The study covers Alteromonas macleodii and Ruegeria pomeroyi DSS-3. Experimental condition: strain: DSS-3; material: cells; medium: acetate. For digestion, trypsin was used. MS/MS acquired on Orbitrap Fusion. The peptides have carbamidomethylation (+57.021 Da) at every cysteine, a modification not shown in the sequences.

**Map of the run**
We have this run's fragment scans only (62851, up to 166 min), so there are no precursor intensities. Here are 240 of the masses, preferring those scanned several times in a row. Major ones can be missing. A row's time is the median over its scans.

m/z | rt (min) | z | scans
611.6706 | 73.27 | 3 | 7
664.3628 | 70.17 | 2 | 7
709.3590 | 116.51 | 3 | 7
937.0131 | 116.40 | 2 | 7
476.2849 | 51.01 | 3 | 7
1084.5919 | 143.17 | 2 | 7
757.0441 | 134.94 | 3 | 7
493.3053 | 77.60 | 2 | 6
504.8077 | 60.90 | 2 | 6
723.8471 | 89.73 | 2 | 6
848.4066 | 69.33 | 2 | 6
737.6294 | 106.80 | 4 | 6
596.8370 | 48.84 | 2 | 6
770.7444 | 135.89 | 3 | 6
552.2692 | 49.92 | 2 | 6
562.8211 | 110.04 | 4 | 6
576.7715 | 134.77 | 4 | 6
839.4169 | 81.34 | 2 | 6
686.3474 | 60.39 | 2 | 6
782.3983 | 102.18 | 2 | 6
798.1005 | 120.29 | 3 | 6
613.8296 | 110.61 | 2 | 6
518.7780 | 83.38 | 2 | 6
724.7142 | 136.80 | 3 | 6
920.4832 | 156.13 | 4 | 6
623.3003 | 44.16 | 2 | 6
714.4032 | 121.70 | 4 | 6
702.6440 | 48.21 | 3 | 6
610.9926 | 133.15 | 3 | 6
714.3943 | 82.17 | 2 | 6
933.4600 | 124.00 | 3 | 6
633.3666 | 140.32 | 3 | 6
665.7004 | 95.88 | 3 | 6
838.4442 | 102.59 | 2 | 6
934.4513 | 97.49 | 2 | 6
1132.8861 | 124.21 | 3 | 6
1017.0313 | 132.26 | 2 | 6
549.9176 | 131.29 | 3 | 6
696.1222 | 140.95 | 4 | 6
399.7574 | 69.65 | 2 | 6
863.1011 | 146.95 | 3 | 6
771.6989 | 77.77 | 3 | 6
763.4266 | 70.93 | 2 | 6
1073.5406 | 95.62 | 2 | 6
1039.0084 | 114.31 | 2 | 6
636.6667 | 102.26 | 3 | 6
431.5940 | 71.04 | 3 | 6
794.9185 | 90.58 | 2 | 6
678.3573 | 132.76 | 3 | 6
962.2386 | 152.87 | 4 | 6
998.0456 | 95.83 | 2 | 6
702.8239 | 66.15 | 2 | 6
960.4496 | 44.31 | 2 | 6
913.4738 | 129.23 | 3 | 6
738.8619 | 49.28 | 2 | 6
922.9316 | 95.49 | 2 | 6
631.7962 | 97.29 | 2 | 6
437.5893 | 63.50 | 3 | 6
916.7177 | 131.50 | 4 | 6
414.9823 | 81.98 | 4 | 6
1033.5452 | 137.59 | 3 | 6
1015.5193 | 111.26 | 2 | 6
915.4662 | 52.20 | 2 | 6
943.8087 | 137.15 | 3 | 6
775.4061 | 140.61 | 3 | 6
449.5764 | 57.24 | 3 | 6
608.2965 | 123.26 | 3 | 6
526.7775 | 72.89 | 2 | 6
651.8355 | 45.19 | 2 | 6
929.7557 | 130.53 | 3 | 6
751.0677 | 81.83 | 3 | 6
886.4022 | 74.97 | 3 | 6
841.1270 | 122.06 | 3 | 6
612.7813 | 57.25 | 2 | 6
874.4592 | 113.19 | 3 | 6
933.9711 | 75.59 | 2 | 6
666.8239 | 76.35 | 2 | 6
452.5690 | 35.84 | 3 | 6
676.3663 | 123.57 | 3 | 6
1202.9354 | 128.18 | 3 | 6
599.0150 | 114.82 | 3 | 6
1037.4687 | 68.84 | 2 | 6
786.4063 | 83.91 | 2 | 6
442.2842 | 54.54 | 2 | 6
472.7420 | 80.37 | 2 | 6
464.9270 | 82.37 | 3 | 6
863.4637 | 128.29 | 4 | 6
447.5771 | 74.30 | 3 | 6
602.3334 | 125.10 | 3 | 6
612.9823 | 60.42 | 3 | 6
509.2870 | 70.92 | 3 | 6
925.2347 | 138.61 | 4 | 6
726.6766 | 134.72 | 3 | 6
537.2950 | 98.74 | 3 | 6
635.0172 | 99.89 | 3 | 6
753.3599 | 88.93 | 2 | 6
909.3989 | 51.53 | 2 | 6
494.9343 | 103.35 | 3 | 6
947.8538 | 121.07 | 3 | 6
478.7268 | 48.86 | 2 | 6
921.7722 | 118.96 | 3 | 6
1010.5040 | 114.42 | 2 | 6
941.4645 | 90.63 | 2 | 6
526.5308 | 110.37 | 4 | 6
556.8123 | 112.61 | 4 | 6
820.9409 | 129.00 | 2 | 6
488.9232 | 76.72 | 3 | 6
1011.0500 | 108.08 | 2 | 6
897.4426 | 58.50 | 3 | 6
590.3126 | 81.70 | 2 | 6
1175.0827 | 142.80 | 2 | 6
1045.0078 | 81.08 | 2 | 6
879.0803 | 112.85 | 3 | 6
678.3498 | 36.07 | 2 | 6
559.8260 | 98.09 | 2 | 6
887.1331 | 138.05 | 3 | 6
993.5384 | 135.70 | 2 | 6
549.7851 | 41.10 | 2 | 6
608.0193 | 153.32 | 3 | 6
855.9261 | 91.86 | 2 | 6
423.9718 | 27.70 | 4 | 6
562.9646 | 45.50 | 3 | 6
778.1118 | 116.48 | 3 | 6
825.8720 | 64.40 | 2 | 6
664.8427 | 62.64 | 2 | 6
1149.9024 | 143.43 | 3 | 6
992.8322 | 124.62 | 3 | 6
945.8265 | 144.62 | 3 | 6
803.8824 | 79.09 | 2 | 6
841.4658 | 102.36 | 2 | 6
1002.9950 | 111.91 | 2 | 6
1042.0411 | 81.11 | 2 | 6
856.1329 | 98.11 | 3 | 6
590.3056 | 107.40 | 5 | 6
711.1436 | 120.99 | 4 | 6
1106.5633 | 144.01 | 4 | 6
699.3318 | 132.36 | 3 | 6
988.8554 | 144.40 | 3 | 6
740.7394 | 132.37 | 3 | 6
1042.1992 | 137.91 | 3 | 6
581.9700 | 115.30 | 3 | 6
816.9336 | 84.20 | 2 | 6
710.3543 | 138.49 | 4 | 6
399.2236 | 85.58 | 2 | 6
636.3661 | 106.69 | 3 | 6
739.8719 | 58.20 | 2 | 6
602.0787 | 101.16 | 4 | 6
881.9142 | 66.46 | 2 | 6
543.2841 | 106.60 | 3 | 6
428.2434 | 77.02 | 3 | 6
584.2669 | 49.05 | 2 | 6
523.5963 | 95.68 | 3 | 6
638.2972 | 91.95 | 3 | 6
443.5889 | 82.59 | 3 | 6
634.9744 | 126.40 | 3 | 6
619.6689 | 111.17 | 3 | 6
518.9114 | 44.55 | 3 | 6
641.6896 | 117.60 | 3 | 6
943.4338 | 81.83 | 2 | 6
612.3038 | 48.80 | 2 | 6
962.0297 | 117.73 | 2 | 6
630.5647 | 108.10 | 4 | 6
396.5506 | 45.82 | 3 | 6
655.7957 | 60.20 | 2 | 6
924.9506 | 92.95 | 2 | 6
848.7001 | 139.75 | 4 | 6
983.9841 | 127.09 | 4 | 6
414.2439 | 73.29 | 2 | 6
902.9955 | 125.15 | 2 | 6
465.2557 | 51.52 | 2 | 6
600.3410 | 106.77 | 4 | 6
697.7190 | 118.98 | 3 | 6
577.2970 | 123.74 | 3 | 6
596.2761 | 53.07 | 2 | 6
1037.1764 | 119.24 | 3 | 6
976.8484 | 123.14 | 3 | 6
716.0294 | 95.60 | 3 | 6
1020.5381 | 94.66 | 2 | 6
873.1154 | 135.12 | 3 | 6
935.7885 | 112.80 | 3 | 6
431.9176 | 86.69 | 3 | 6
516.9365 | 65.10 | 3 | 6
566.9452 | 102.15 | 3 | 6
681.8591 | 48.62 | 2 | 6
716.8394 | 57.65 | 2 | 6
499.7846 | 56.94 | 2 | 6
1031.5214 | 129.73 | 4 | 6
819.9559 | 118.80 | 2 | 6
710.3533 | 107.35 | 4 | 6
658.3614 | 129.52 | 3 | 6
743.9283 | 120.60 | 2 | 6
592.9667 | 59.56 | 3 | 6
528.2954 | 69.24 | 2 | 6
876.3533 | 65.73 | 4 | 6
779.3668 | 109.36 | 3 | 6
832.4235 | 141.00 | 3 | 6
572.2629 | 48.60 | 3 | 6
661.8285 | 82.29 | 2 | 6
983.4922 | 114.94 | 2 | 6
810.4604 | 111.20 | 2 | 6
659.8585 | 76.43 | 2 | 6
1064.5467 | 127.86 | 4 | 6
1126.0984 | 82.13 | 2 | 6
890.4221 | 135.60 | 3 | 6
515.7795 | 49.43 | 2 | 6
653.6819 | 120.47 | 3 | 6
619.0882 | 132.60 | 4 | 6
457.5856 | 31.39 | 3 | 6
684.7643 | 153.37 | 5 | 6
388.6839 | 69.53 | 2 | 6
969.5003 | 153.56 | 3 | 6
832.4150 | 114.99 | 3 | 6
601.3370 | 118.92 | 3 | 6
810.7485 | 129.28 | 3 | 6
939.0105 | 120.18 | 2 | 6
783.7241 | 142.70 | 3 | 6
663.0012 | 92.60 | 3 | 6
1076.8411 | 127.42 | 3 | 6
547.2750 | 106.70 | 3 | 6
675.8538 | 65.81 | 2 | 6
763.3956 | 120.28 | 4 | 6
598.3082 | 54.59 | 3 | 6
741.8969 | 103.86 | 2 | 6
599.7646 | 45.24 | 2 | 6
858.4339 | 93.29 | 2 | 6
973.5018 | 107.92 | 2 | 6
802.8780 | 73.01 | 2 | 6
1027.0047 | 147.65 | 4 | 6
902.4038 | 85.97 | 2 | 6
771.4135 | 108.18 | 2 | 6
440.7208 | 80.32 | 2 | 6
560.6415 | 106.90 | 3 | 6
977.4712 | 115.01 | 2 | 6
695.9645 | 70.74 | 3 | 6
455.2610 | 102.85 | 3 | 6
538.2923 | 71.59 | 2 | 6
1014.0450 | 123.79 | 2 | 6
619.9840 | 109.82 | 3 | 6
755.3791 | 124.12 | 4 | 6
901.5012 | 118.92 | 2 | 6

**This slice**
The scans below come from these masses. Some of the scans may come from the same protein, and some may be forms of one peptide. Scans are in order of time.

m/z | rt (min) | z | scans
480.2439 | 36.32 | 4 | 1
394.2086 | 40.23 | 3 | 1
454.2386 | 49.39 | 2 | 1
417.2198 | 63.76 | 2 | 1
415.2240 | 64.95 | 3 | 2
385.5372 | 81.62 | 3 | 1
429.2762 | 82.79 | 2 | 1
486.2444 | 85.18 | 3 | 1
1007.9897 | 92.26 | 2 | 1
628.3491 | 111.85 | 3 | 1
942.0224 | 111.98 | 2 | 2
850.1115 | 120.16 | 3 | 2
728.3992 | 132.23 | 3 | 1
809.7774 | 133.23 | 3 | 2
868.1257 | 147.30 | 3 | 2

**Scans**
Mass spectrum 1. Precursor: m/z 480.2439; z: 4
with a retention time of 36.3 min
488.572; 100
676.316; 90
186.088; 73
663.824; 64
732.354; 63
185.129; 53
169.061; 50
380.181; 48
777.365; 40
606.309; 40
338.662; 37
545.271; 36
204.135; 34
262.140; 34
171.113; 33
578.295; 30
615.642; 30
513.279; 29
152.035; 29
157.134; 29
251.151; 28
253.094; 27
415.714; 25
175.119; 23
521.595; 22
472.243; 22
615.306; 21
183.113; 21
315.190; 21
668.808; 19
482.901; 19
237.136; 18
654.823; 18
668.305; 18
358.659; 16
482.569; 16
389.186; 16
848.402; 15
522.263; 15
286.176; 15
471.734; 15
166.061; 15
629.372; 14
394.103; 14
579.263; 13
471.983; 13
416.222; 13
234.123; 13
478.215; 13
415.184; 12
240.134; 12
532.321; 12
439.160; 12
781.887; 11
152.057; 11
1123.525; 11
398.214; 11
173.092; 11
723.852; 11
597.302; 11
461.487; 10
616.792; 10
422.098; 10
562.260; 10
Peak identities:
  204.135 y2+ +GK
  398.214 y4+ +GH
  513.279 y9++
  606.309 y11++ +GE
  663.824 y12++ +D
  732.354 y13++ +H
  488.572 y13+++
  781.887 y14++ +V
  521.595 y14+++
  545.271 y15+++ +A
  578.295 y16+++ +V
  186.088 b2+ +GQ
  597.302 y11-H2O++
  654.823 y12-H2O++
  169.061 b2-NH3+
  415.184 internal DGEI
  439.160 internal HDGE
Possible sequences:
  GQVAVHDGEIRTQEGHGK, secure, 99%

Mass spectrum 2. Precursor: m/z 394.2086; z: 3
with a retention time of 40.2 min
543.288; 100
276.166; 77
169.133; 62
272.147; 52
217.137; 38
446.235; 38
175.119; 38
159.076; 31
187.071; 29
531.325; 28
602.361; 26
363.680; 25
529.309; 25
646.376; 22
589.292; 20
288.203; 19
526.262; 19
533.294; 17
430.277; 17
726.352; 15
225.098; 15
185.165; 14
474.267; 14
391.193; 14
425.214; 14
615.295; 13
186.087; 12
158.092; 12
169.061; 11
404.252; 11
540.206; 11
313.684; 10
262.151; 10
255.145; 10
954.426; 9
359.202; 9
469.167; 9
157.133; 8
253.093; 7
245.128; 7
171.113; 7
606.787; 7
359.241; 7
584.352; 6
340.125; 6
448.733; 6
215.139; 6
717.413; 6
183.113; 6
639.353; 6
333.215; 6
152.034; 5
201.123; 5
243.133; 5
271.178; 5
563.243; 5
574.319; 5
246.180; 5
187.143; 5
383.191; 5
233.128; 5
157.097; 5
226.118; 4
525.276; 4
Peak identities:
  175.119 y1+ +R
  288.203 y2+ +I
  474.267 y4+ +GE
  589.292 y5+ +D
  726.352 y6+ +H
  363.680 y6++
  448.733 y8++ +AV
  186.087 b2+ +GQ
  271.178 y2-NH3+
  169.061 b2-NH3+
  158.092 a2+
Possible sequences:
  GQVAVHDGEIR, secure, 99%
Probable second peptide in the scan: SHDEALTYSR/3 at m/z 393.52, with b2+ 225.098, y2+ 262.151, b3+ 340.125, y3+ 425.214, b4+ 469.167, y4+ 526.262, b5+ 540.206

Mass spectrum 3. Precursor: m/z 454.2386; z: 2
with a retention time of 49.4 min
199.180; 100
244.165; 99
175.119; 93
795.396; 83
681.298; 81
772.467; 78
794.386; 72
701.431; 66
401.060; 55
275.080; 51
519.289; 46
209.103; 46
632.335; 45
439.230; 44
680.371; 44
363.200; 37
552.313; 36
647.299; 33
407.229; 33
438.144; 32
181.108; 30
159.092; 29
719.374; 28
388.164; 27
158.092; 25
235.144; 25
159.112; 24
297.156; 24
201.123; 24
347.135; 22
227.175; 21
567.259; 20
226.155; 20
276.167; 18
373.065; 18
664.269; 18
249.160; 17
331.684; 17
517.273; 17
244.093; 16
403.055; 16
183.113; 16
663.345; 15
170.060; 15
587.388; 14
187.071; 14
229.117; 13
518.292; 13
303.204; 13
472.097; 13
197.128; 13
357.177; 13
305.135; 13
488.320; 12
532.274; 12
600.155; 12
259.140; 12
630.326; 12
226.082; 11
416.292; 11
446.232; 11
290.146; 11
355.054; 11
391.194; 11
Peak identities:
  244.165 y2+ +PK
  407.229 y3+ +Y
  567.259 y4+ +C
  681.298 y5+ +N
  794.386 y6+ +L
  227.175 b2+ +IL
  226.155 y2-H2O+
  664.269 y5-NH3+
  199.180 a2+
  388.164 internal LNC
  438.144 internal NCY
Possible sequences:
  ILNCYPK, probable, 85%

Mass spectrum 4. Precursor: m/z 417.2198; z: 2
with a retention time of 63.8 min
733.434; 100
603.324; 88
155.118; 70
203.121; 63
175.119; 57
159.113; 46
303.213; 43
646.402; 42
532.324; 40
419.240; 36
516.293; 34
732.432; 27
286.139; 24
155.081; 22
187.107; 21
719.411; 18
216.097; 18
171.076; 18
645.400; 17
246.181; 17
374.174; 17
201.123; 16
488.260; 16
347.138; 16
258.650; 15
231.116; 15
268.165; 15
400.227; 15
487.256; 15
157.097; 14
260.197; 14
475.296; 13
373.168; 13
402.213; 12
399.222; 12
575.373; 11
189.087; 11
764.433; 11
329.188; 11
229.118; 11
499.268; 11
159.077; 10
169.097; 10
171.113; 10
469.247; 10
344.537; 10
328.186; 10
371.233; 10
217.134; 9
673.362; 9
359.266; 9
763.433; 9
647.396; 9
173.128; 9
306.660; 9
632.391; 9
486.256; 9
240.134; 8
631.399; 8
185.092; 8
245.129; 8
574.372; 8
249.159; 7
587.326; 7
Peak identities:
  175.119 y1+ +R
  419.240 y3+ +PF
  516.293 y4+ +P
  258.650 y4++
  603.324 y5+ +S
  231.116 b2+ +VM
  402.213 y3-NH3+
  499.268 y4-NH3+
  203.121 a2+
Possible sequences:
  VMSPPFR, secure, 98%

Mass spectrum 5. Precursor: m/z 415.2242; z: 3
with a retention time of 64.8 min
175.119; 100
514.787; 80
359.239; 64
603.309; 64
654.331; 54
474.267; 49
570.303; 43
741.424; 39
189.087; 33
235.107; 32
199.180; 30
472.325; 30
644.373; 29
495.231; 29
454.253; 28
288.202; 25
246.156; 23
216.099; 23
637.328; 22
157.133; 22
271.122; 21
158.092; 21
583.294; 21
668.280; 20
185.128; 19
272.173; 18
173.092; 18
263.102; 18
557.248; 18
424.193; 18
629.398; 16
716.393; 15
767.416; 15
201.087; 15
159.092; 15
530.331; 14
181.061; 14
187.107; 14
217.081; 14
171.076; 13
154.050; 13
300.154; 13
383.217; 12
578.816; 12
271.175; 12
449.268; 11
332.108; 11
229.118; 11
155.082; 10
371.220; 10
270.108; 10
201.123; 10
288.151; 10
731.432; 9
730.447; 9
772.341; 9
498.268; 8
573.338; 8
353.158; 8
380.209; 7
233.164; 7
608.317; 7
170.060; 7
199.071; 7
Peak identities:
  175.119 y1+ +R
  246.156 y2+ +A
  359.239 y3+ +L
  472.325 y4+ +L
  644.373 y6+ +GD
  741.424 y7+ +P
  371.220 y7++
  449.268 y8++ +R
  514.787 y9++ +M
  578.816 y10++ +Q
  216.099 b2+ +SQ
  772.341 b7+
  158.092 y1-NH3+
  570.303 y10-NH3++
  199.071 b2-NH3+
  270.108 internal PGD
Possible sequences:
  SQMRPGDLLAR, secure, 99%
Probable second peptide in the scan: SEDFIAEAAHR/3 at m/z 415.87, with b2+ 217.081, b3+ 332.108, y3+ 383.217, y4+ 454.253, y5+ 583.294, y6+ 654.331, y7+ 767.416

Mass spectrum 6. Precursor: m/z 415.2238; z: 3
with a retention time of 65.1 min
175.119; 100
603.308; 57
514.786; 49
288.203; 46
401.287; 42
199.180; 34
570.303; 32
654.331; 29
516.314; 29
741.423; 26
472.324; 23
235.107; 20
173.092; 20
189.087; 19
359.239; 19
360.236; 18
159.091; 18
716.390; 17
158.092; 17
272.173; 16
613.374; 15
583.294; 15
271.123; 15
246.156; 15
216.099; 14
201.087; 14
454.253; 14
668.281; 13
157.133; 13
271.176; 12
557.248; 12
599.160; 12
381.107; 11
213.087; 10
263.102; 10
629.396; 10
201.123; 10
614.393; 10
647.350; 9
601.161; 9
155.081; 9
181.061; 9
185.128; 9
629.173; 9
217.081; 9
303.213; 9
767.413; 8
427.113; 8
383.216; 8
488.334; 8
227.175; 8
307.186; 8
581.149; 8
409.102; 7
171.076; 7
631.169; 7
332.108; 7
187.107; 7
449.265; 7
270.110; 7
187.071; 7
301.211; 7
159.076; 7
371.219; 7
The same precursor as scan 5 and at about the same time. Recurring here: scan 5's y1+, y2+, y3+, y4+, y7+, y7++, y8++ and y9++.
Peak identities:
  175.119 y1+ +R
  246.156 y2+ +A
  359.239 y3+ +L
  472.324 y4+ +L
  741.423 y7+ +PGD
  371.219 y7++
  449.265 y8++ +R
  514.786 y9++ +M
  216.099 b2+ +SQ
  158.092 y1-NH3+
  570.303 y10-NH3++
  270.110 internal PGD
Possible sequences:
  SQMRPGDLLAR, secure, 99%
Probable second peptide in the scan: SEDFIAEAAHR/3 at m/z 415.87, with b2+ 217.081, b3+ 332.108, y3+ 383.216, y4+ 454.253, y5+ 583.294, y6+ 654.331, y7+ 767.413

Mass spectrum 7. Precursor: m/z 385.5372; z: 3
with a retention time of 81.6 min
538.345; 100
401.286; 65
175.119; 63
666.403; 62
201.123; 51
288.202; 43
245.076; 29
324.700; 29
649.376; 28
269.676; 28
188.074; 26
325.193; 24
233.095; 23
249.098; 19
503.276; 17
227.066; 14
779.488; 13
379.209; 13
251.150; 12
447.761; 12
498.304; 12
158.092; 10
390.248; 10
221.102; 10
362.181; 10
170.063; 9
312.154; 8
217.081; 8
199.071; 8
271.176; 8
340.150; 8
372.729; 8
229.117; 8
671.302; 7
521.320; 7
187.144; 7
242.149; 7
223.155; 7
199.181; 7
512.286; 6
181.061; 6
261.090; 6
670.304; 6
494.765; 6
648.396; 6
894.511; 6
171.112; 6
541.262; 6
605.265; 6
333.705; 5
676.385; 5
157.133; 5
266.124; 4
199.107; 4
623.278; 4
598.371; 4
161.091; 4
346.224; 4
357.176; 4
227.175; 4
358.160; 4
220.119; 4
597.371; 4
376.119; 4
Peak identities:
  175.119 y1+ +R
  288.202 y2+ +L
  401.286 y3+ +L
  538.345 y4+ +H
  269.676 y4++
  666.403 y5+ +Q
  333.705 y5++
  779.488 y6+ +I
  390.248 y6++
  894.511 y7+ +D
  447.761 y7++
  512.286 y8++ +E
  261.090 b2+ +ME
  376.119 b3+ +D
  158.092 y1-NH3+
  271.176 y2-NH3+
  521.320 y4-NH3+
  649.376 y5-NH3+
  325.193 y5-NH3++
  503.276 y8-H2O++
  233.095 a2+
  199.181 internal LL-CO
  201.123 internal DI-CO
  217.081 internal ED-CO
  223.155 internal HL-CO
  227.066 internal ED-H2O
  227.175 internal LL
  229.117 internal DI
  242.149 internal IQ
  245.076 internal ED
  251.150 internal HL
  266.124 internal QH
  340.150 internal EDI-H2O
  357.176 internal DIQ
  358.160 internal EDI
  379.209 internal IQH
Possible sequences:
  MEDIQHLLR, secure, 99%

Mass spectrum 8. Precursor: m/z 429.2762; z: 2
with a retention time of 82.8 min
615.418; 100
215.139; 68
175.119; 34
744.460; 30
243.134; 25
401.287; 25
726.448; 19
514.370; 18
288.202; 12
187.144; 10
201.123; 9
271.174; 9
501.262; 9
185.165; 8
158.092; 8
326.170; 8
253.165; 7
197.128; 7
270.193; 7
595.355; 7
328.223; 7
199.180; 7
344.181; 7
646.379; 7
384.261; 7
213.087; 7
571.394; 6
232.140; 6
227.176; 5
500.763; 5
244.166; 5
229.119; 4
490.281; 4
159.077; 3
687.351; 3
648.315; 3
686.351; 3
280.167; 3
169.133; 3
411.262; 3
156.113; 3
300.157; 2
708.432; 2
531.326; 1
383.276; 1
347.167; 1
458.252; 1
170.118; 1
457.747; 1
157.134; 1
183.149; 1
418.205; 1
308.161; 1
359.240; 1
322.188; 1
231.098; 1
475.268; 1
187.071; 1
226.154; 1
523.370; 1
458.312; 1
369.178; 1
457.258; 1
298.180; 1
Peak identities:
  175.119 y1+ +R
  288.202 y2+ +L
  401.287 y3+ +L
  514.370 y4+ +L
  615.418 y5+ +T
  744.460 y6+ +E
  243.134 b2+ +LE
  344.181 b3+ +T
  158.092 y1-NH3+
  270.193 y2-H2O+
  271.174 y2-NH3+
  383.276 y3-H2O+
  384.261 y3-NH3+
  726.448 y6-H2O+
  326.170 b3-H2O+
  215.139 a2+
  199.180 internal LL-CO
  213.087 internal ET-H2O
  227.176 internal LL
  231.098 internal ET
  328.223 internal TLL
Possible sequences:
  LETLLLR, secure, 99%

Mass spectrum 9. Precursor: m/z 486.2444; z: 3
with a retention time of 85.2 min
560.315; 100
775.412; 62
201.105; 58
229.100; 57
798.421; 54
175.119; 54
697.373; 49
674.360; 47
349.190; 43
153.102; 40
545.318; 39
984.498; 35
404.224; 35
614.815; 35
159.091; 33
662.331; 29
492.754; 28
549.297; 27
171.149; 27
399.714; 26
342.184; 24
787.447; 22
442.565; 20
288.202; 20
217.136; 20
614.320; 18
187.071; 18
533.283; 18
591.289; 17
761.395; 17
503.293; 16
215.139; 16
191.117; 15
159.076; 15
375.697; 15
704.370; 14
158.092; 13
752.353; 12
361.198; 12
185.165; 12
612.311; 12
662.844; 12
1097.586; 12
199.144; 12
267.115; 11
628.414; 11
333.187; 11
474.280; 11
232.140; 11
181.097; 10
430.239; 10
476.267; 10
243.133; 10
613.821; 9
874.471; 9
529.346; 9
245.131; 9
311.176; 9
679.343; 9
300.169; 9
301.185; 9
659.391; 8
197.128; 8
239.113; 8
Peak identities:
  175.119 y1+ +R
  232.140 y2+ +G
  333.187 y3+ +T
  404.224 y4+ +A
  503.293 y5+ +V
  560.315 y6+ +G
  697.373 y7+ +H
  349.190 y7++
  798.421 y8+ +T
  399.714 y8++
  984.498 y9+ +W
  492.754 y9++
  1097.586 y10+ +L
  549.297 y10++
  614.815 y11++ +M
  442.565 y12+++ +P
  229.100 b2+ +MP
  158.092 y1-NH3+
  201.105 a2+
  159.076 internal TG
  217.136 internal ML-CO
  239.113 internal TH
  245.131 internal ML
  300.169 internal LW
  342.184 internal PML
  159.091 imm. W
Possible sequences:
  MPMLWTHGVATGR, secure, 99%

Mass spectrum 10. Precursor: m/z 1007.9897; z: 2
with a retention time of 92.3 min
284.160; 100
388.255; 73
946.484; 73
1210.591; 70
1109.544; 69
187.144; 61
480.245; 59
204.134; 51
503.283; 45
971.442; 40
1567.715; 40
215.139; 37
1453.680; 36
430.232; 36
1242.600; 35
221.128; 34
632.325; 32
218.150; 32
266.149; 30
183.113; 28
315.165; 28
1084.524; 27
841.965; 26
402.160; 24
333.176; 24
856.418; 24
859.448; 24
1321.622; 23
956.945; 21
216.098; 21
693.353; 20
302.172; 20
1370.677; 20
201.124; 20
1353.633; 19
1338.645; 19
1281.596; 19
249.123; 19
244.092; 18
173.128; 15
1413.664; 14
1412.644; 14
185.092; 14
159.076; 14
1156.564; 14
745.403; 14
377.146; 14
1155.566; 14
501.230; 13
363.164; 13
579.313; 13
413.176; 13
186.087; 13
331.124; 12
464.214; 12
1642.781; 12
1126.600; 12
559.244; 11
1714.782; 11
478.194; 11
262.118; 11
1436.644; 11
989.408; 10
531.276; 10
Peak identities:
  204.134 y2+ +GK
  333.176 y3+ +E
  480.245 y4+ +F
  579.313 y5+ +V
  693.353 y6+ +N
  856.418 y7+ +Y
  971.442 y8+ +D
  1084.524 y9+ +I
  1155.566 y10+ +A
  1242.600 y11+ +S
  1370.677 y12+ +Q
  1642.781 y15+ +GSQ
  215.139 b2+ +TI
  302.172 b3+ +S
  430.232 b5+ +AG
  1436.644 b14+
  315.165 y3-H2O+
  1353.633 y12-NH3+
  1567.715 y14-H2O+
  284.160 b3-H2O+
  187.144 a2+
  159.076 internal SA
  216.098 internal SQ
  1156.564 y10+ iso1
Possible sequences:
  TISAGSQQSAIDYNVFEGK, secure, 99%
Probable second peptide in the scan: VTTFNDQTYSNLEDGLAK/2 at m/z 1008.48, with b2+ 201.124, y2+ 218.150, y4+ 388.255, y5+ 503.283, y6+ 632.325, y7+ 745.403, y8+ 859.448, y9+ 946.484, y10+ 1109.544, y11+ 1210.591, y12+ 1338.645, y13+ 1453.680, y15+ 1714.782

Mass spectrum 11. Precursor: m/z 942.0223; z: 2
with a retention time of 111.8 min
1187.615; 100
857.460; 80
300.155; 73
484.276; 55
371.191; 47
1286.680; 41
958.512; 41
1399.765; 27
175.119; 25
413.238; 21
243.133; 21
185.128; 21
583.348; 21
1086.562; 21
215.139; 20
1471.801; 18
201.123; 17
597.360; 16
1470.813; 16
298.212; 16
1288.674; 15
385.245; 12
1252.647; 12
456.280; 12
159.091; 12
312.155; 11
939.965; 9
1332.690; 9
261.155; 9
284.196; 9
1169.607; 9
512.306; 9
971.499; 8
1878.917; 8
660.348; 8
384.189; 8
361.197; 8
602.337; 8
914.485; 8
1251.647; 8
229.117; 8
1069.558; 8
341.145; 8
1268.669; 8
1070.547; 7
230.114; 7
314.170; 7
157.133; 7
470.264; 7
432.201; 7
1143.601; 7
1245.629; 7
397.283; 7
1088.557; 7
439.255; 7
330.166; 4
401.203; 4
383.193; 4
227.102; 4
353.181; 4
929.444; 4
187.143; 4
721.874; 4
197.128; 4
Peak identities:
  175.119 y1+ +R
  361.197 y2+ +W
  602.337 y5+ +GAI
  857.460 y8+ +PGT
  958.512 y9+ +T
  1086.562 y10+ +Q
  1187.615 y11+ +T
  1286.680 y12+ +V
  1399.765 y13+ +L
  1470.813 y14+ +A
  185.128 b2+ +IA
  300.155 b3+ +D
  413.238 b4+ +I
  484.276 b5+ +A
  597.360 b6+ +L
  1169.607 y11-H2O+
  1268.669 y12-H2O+
  157.133 a2+
  385.245 a4+
  456.280 a5+
  201.123 internal VT
  229.117 internal DI
  230.114 internal TQ
  284.196 internal ALV
  298.212 internal IAL
  371.191 internal ADIA
  384.189 internal QTPG
  397.283 internal IALV
  159.091 imm. W
Possible sequences:
  IADIALVTQTPGTGAIWR, secure, 99%

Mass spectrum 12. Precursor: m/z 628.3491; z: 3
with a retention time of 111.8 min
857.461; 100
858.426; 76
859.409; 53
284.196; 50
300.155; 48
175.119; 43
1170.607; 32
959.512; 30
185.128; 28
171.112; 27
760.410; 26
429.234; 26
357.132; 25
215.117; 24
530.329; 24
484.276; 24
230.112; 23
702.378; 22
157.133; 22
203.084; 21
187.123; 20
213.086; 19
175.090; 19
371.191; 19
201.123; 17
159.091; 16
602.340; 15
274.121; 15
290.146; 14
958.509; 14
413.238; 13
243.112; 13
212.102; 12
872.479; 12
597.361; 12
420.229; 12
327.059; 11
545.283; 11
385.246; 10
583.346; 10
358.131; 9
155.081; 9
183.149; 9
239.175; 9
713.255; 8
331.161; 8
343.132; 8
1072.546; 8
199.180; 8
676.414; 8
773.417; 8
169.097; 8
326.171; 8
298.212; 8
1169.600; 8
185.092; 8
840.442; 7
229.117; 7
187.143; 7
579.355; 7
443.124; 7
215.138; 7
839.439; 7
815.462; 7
Same neutral mass as scan 11, in a different charge state and at about the same time. The peaks in common include scan 11's b3+, b4+, b5+, b6+, y1+, y5+, y8+ and y9+.
Peak identities:
  175.119 y1+ +R
  602.340 y5+
  760.410 y7+ +GT
  857.461 y8+ +P
  429.234 y8++
  958.509 y9+ +T
  185.128 b2+ +IA
  300.155 b3+ +D
  413.238 b4+ +I
  484.276 b5+ +A
  597.361 b6+ +L
  840.442 y8-NH3+
  420.229 y8-H2O++
  1169.600 y11-H2O+
  579.355 b6-H2O+
  157.133 a2+
  385.246 a4+
  212.102 internal TGA-H2O
  230.112 internal TGA
  284.196 internal ALV
  298.212 internal IAL
  331.161 internal TQT
  371.191 internal ADIA
  159.091 imm. W
Possible sequences:
  IADIALVTQTPGTGAIWR, secure, 99%

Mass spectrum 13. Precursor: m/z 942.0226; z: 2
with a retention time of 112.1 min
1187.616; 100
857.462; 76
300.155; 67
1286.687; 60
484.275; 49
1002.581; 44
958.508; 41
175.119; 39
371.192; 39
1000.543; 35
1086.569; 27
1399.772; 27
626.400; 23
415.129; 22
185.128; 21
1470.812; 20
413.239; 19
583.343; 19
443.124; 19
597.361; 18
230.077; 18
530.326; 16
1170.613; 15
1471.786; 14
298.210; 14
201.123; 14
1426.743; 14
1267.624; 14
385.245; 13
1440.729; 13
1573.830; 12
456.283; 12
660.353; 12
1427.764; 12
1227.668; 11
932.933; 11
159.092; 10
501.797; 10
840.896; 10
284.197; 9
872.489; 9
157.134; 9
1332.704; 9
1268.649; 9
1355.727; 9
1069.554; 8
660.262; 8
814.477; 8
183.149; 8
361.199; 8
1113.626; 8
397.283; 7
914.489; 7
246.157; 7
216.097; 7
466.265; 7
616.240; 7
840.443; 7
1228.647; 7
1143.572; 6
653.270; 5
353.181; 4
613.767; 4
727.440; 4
The same precursor as scan 11 and at about the same time. The peaks in common include that scan's y2+, y8+, y9+, y10+, y11+, y12+, y13+ and y14+.
Peak identities:
  175.119 y1+ +R
  361.199 y2+ +W
  857.462 y8+
  958.508 y9+ +T
  1086.569 y10+ +Q
  1187.616 y11+ +T
  1286.687 y12+ +V
  1399.772 y13+ +L
  1470.812 y14+ +A
  185.128 b2+ +IA
  300.155 b3+ +D
  413.239 b4+ +I
  484.275 b5+ +A
  597.361 b6+ +L
  840.443 y8-NH3+
  466.265 b5-H2O+
  157.134 a2+
  385.245 a4+
  456.283 a5+
  201.123 internal VT
  216.097 internal GTG
  284.197 internal ALV
  298.210 internal IAL
  371.192 internal ADIA
  397.283 internal IALV
  159.092 imm. W
Possible sequences:
  IADIALVTQTPGTGAIWR, secure, 99%

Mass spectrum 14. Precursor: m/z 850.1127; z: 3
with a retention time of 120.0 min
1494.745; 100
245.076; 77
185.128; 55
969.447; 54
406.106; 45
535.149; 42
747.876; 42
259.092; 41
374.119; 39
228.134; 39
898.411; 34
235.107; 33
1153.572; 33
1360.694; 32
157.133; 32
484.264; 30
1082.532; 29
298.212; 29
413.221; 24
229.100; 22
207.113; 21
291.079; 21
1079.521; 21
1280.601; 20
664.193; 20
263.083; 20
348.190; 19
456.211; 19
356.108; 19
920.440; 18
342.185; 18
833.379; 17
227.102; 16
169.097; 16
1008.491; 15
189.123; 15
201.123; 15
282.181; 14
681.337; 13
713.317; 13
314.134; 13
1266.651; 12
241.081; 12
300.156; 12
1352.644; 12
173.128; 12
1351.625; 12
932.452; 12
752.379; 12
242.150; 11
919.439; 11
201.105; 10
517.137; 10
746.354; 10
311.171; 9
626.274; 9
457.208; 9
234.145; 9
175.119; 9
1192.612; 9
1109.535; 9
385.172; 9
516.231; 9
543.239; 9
Peak identities:
  175.119 y1+ +R
  484.264 y4+ +HTA
  898.411 y8+
  969.447 y9+ +A
  1082.532 y10+ +I
  1153.572 y11+ +A
  1266.651 y12+ +I
  1494.745 y14+ +PM
  747.876 y14++
  185.128 b2+ +AL
  298.212 b3+ +L
  157.133 a2+
  242.150 internal LAG
  300.156 internal LAD
  342.185 internal IPM
  413.221 internal PMIA
Possible sequences:
  ALLADESLAGIPMIAIAGQNDHTAR, probable, 90%
Probable second peptide in the scan: LNIPAIFVSGGPMEAGK/2 at m/z 850.96, with b2+ 228.134, y8+ 746.354, y9+ 833.379, y10+ 932.452, y11+ 1079.521, y14+ 1360.694

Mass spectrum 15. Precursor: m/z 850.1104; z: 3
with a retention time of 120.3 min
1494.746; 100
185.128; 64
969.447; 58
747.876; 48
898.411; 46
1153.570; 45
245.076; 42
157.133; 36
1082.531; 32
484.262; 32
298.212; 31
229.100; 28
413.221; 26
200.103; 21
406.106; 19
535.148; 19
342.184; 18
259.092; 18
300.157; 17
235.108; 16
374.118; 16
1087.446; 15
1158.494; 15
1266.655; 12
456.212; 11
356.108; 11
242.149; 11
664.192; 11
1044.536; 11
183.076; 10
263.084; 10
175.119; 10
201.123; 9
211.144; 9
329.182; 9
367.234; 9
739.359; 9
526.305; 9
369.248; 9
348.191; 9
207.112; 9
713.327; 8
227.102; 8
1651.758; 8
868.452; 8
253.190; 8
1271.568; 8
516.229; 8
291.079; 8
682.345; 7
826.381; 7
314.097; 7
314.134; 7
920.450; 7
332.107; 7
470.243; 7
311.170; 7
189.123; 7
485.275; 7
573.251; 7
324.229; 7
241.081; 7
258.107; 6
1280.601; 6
Same precursor as scan 14 and at about the same time. Shared peaks include scan 14's y4+, y8+, y9+, y10+, y11+, y12+, y14+ and y14++.
Peak identities:
  175.119 y1+ +R
  484.262 y4+ +HTA
  713.327 y6+ +ND
  898.411 y8+ +GQ
  969.447 y9+ +A
  1082.531 y10+ +I
  1153.570 y11+ +A
  1266.655 y12+ +I
  1494.746 y14+ +PM
  747.876 y14++
  868.452 y17++ +AGI
  185.128 b2+ +AL
  298.212 b3+ +L
  369.248 b4+ +A
  739.359 y14-NH3++
  682.345 b7-H2O+
  157.133 a2+
  201.123 internal SL
  211.144 internal IP
  229.100 internal PM
  242.149 internal LAG
  245.076 internal DE
  300.157 internal LAD
  314.097 internal DES-H2O
  329.182 internal SLAG
  332.107 internal DES
  342.184 internal IPM
  413.221 internal PMIA
  526.305 internal PMIAI
Possible sequences:
  ALLADESLAGIPMIAIAGQNDHTAR, secure, 99%

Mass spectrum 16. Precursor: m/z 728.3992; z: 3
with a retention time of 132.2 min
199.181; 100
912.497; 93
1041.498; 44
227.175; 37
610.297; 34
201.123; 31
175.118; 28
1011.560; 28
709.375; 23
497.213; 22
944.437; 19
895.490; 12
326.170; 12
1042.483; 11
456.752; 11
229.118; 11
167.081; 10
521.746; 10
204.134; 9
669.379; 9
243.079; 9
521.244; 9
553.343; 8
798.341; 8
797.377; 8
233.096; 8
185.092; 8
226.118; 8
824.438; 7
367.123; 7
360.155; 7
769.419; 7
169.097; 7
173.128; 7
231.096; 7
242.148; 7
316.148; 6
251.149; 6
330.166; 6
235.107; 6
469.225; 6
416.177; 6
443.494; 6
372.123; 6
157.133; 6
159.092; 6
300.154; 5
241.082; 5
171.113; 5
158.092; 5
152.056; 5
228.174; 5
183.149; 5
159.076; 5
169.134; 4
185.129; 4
Peak identities: no assignments
Possible sequences: no confident match

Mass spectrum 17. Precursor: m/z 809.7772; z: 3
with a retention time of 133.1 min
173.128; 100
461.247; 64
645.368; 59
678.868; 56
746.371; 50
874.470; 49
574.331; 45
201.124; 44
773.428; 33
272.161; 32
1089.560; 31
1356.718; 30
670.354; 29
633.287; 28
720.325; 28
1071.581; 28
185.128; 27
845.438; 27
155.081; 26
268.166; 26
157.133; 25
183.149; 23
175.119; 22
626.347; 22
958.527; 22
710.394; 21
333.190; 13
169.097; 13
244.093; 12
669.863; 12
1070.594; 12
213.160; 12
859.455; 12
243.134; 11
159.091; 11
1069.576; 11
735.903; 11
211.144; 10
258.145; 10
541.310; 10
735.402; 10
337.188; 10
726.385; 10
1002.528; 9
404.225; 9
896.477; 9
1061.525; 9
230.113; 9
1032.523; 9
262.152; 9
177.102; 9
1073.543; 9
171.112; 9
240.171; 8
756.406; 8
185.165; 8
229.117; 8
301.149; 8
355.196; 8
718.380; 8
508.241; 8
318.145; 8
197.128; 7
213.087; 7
Peak identities:
  175.119 y1+ +R
  262.152 y2+ +S
  333.190 y3+ +A
  404.225 y4+ +A
  461.247 y5+ +G
  574.331 y6+ +L
  645.368 y7+ +A
  773.428 y8+ +Q
  874.470 y9+ +T
  1002.528 y10+ +Q
  1089.560 y11+ +S
  1356.718 y14+ +PGL
  678.868 y14++
  735.402 y15++ +L
  171.112 b2+ +IG
  633.287 b6+
  746.371 b7+ +L
  859.455 b8+ +I
  958.527 b9+ +V
  756.406 y8-NH3+
  669.863 y14-H2O++
  670.354 y14-NH3++
  718.380 a7+
  155.081 internal PG
  157.133 internal AL-CO
  173.128 internal LS-CO
  183.149 internal LP-CO
  185.128 internal AL
  185.165 internal IV-CO
  201.124 internal LS
  211.144 internal LP
  213.160 internal IV
  230.113 internal QT
  244.093 internal GGE
  258.145 internal GLS
  268.166 internal LPG
  301.149 internal TQA
  355.196 internal PGLS
  735.903 y15++ iso1
Possible sequences:
  IGGEEFLIVLPGLSQTQALGAASR, secure, 99%

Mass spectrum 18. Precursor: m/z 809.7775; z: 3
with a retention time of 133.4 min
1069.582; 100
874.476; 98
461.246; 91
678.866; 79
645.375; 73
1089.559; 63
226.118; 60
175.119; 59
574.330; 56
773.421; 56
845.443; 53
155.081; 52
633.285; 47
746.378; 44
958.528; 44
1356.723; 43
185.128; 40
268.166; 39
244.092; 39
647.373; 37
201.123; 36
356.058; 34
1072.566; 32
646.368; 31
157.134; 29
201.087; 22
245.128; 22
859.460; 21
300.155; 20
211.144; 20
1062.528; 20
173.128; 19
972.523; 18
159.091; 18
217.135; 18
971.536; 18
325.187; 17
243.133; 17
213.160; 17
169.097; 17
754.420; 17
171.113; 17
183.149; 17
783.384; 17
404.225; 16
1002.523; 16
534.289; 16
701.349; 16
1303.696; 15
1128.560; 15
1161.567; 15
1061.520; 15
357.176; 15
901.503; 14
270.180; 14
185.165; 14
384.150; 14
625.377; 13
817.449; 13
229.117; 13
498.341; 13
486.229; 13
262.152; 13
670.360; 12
The same precursor as scan 17 and at about the same time. Shared peaks include that scan's y6+, y7+, y8+, y9+, y10+, y11+, y14+ and y14++.
Peak identities:
  175.119 y1+ +R
  262.152 y2+ +S
  404.225 y4+ +AA
  461.246 y5+ +G
  574.330 y6+ +L
  645.375 y7+ +A
  773.421 y8+ +Q
  874.476 y9+ +T
  1002.523 y10+ +Q
  1089.559 y11+ +S
  1356.723 y14+ +PGL
  678.866 y14++
  171.113 b2+ +IG
  357.176 b4+ +GE
  486.229 b5+ +E
  633.285 b6+ +F
  746.378 b7+ +L
  859.460 b8+ +I
  958.528 b9+ +V
  245.128 y2-NH3+
  670.360 y14-NH3++
  155.081 internal PG
  157.134 internal AL-CO
  173.128 internal LS-CO
  183.149 internal LP-CO
  185.128 internal AL
  185.165 internal IV-CO
  201.123 internal LS
  211.144 internal LP
  213.160 internal IV
  244.092 internal GGE
  268.166 internal LPG
Possible sequences:
  IGGEEFLIVLPGLSQTQALGAASR, secure, 99%

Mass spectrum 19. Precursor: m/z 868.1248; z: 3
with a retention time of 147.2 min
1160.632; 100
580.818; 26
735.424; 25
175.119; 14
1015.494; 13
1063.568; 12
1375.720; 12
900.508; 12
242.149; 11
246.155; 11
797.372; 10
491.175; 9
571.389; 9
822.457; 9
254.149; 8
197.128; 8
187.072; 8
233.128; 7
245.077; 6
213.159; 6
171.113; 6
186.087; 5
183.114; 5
Peak identities:
  175.119 y1+ +R
  246.155 y2+ +A
  571.389 y5+ +VLL
  900.508 y8+ +DDV
  1063.568 y9+ +Y
  1160.632 y10+ +P
  580.818 y10++
  1375.720 y12+ +SQ
  1015.494 b10+
  183.114 b2-H2O+
  254.149 b3-H2O+
  171.113 internal GI
  213.159 internal VL
  245.077 internal ED
  491.175 internal PYDD
Possible sequences:
  LSALESGIEDVLSQPYDDVVLLAR, probable, 90%

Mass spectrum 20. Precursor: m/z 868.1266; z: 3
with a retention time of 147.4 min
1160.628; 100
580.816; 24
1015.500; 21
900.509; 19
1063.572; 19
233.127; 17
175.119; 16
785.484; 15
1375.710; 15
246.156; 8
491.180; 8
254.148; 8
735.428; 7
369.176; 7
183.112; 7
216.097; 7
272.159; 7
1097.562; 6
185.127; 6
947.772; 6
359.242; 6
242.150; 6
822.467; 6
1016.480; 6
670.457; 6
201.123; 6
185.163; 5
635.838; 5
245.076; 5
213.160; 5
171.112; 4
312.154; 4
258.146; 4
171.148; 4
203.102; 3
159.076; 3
Same precursor as scan 19 and at about the same time. The peaks in common include scan 19's b10+, y1+, y2+, y8+, y9+, y10+, y10++ and y12+.
Peak identities:
  175.119 y1+ +R
  246.156 y2+ +A
  359.242 y3+ +L
  670.457 y6+ +VVL
  785.484 y7+ +D
  900.509 y8+ +D
  1063.572 y9+ +Y
  1160.628 y10+ +P
  580.816 y10++
  1375.710 y12+ +SQ
  201.123 b2+ +LS
  272.159 b3+ +A
  1015.500 b10+
  635.838 y11-H2O++
  183.112 b2-H2O+
  254.148 b3-H2O+
  159.076 internal SA
  171.112 internal GI
  185.127 internal AL
  185.163 internal VL-CO
  213.160 internal VL
  216.097 internal SQ
  245.076 internal ED
Possible sequences:
  LSALESGIEDVLSQPYDDVVLLAR, secure, 99%

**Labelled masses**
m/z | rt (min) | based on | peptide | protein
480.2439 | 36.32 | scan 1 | GQVAVHDGEIRTQEGHGK | hydA
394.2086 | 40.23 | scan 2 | GQVAVHDGEIR | hydA
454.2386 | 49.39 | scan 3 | ILNCYPK | hydA
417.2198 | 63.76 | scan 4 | VMSPPFR | hydA
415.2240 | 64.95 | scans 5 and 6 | SQMRPGDLLAR | diguanylate cyclase (Q5LPU6)
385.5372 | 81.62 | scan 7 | MEDIQHLLR | diguanylate cyclase (Q5LPU6)
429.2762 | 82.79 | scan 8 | LETLLLR | diguanylate cyclase (Q5LPU6)
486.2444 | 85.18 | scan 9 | MPMLWTHGVATGR | hydA
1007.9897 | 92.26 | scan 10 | TISAGSQQSAIDYNVFEGK | hydA
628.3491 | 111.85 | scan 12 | IADIALVTQTPGTGAIWR | diguanylate cyclase (Q5LPU6)
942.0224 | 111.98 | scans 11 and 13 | IADIALVTQTPGTGAIWR | diguanylate cyclase (Q5LPU6)
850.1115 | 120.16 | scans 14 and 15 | ALLADESLAGIPMIAIAGQNDHTAR | diguanylate cyclase (Q5LPU6)
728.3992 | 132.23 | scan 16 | unassigned | -
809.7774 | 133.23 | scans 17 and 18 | IGGEEFLIVLPGLSQTQALGAASR | diguanylate cyclase (Q5LPU6)
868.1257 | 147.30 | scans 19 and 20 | LSALESGIEDVLSQPYDDVVLLAR | diguanylate cyclase (Q5LPU6)

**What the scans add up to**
- Scans 1, 2, 3, 4, 9 and 10: 6 peptides of D-hydantoinase/dihydropyrimidinase (hydA, Q5LSI5). These scans cover residues 284-290, 343-355, 372-378, 400-418 and 431-448 of its 484 residues.
- Scans 5, 6, 7, 8, 11, 12, 13, 14, 15, 17, 18, 19 and 20: 7 peptides of diguanylate cyclase (SPO2753, Q5LPU6). These scans cover residues 67-115, 153-170, 186-194, 266-272 and 357-391 of its 462 residues.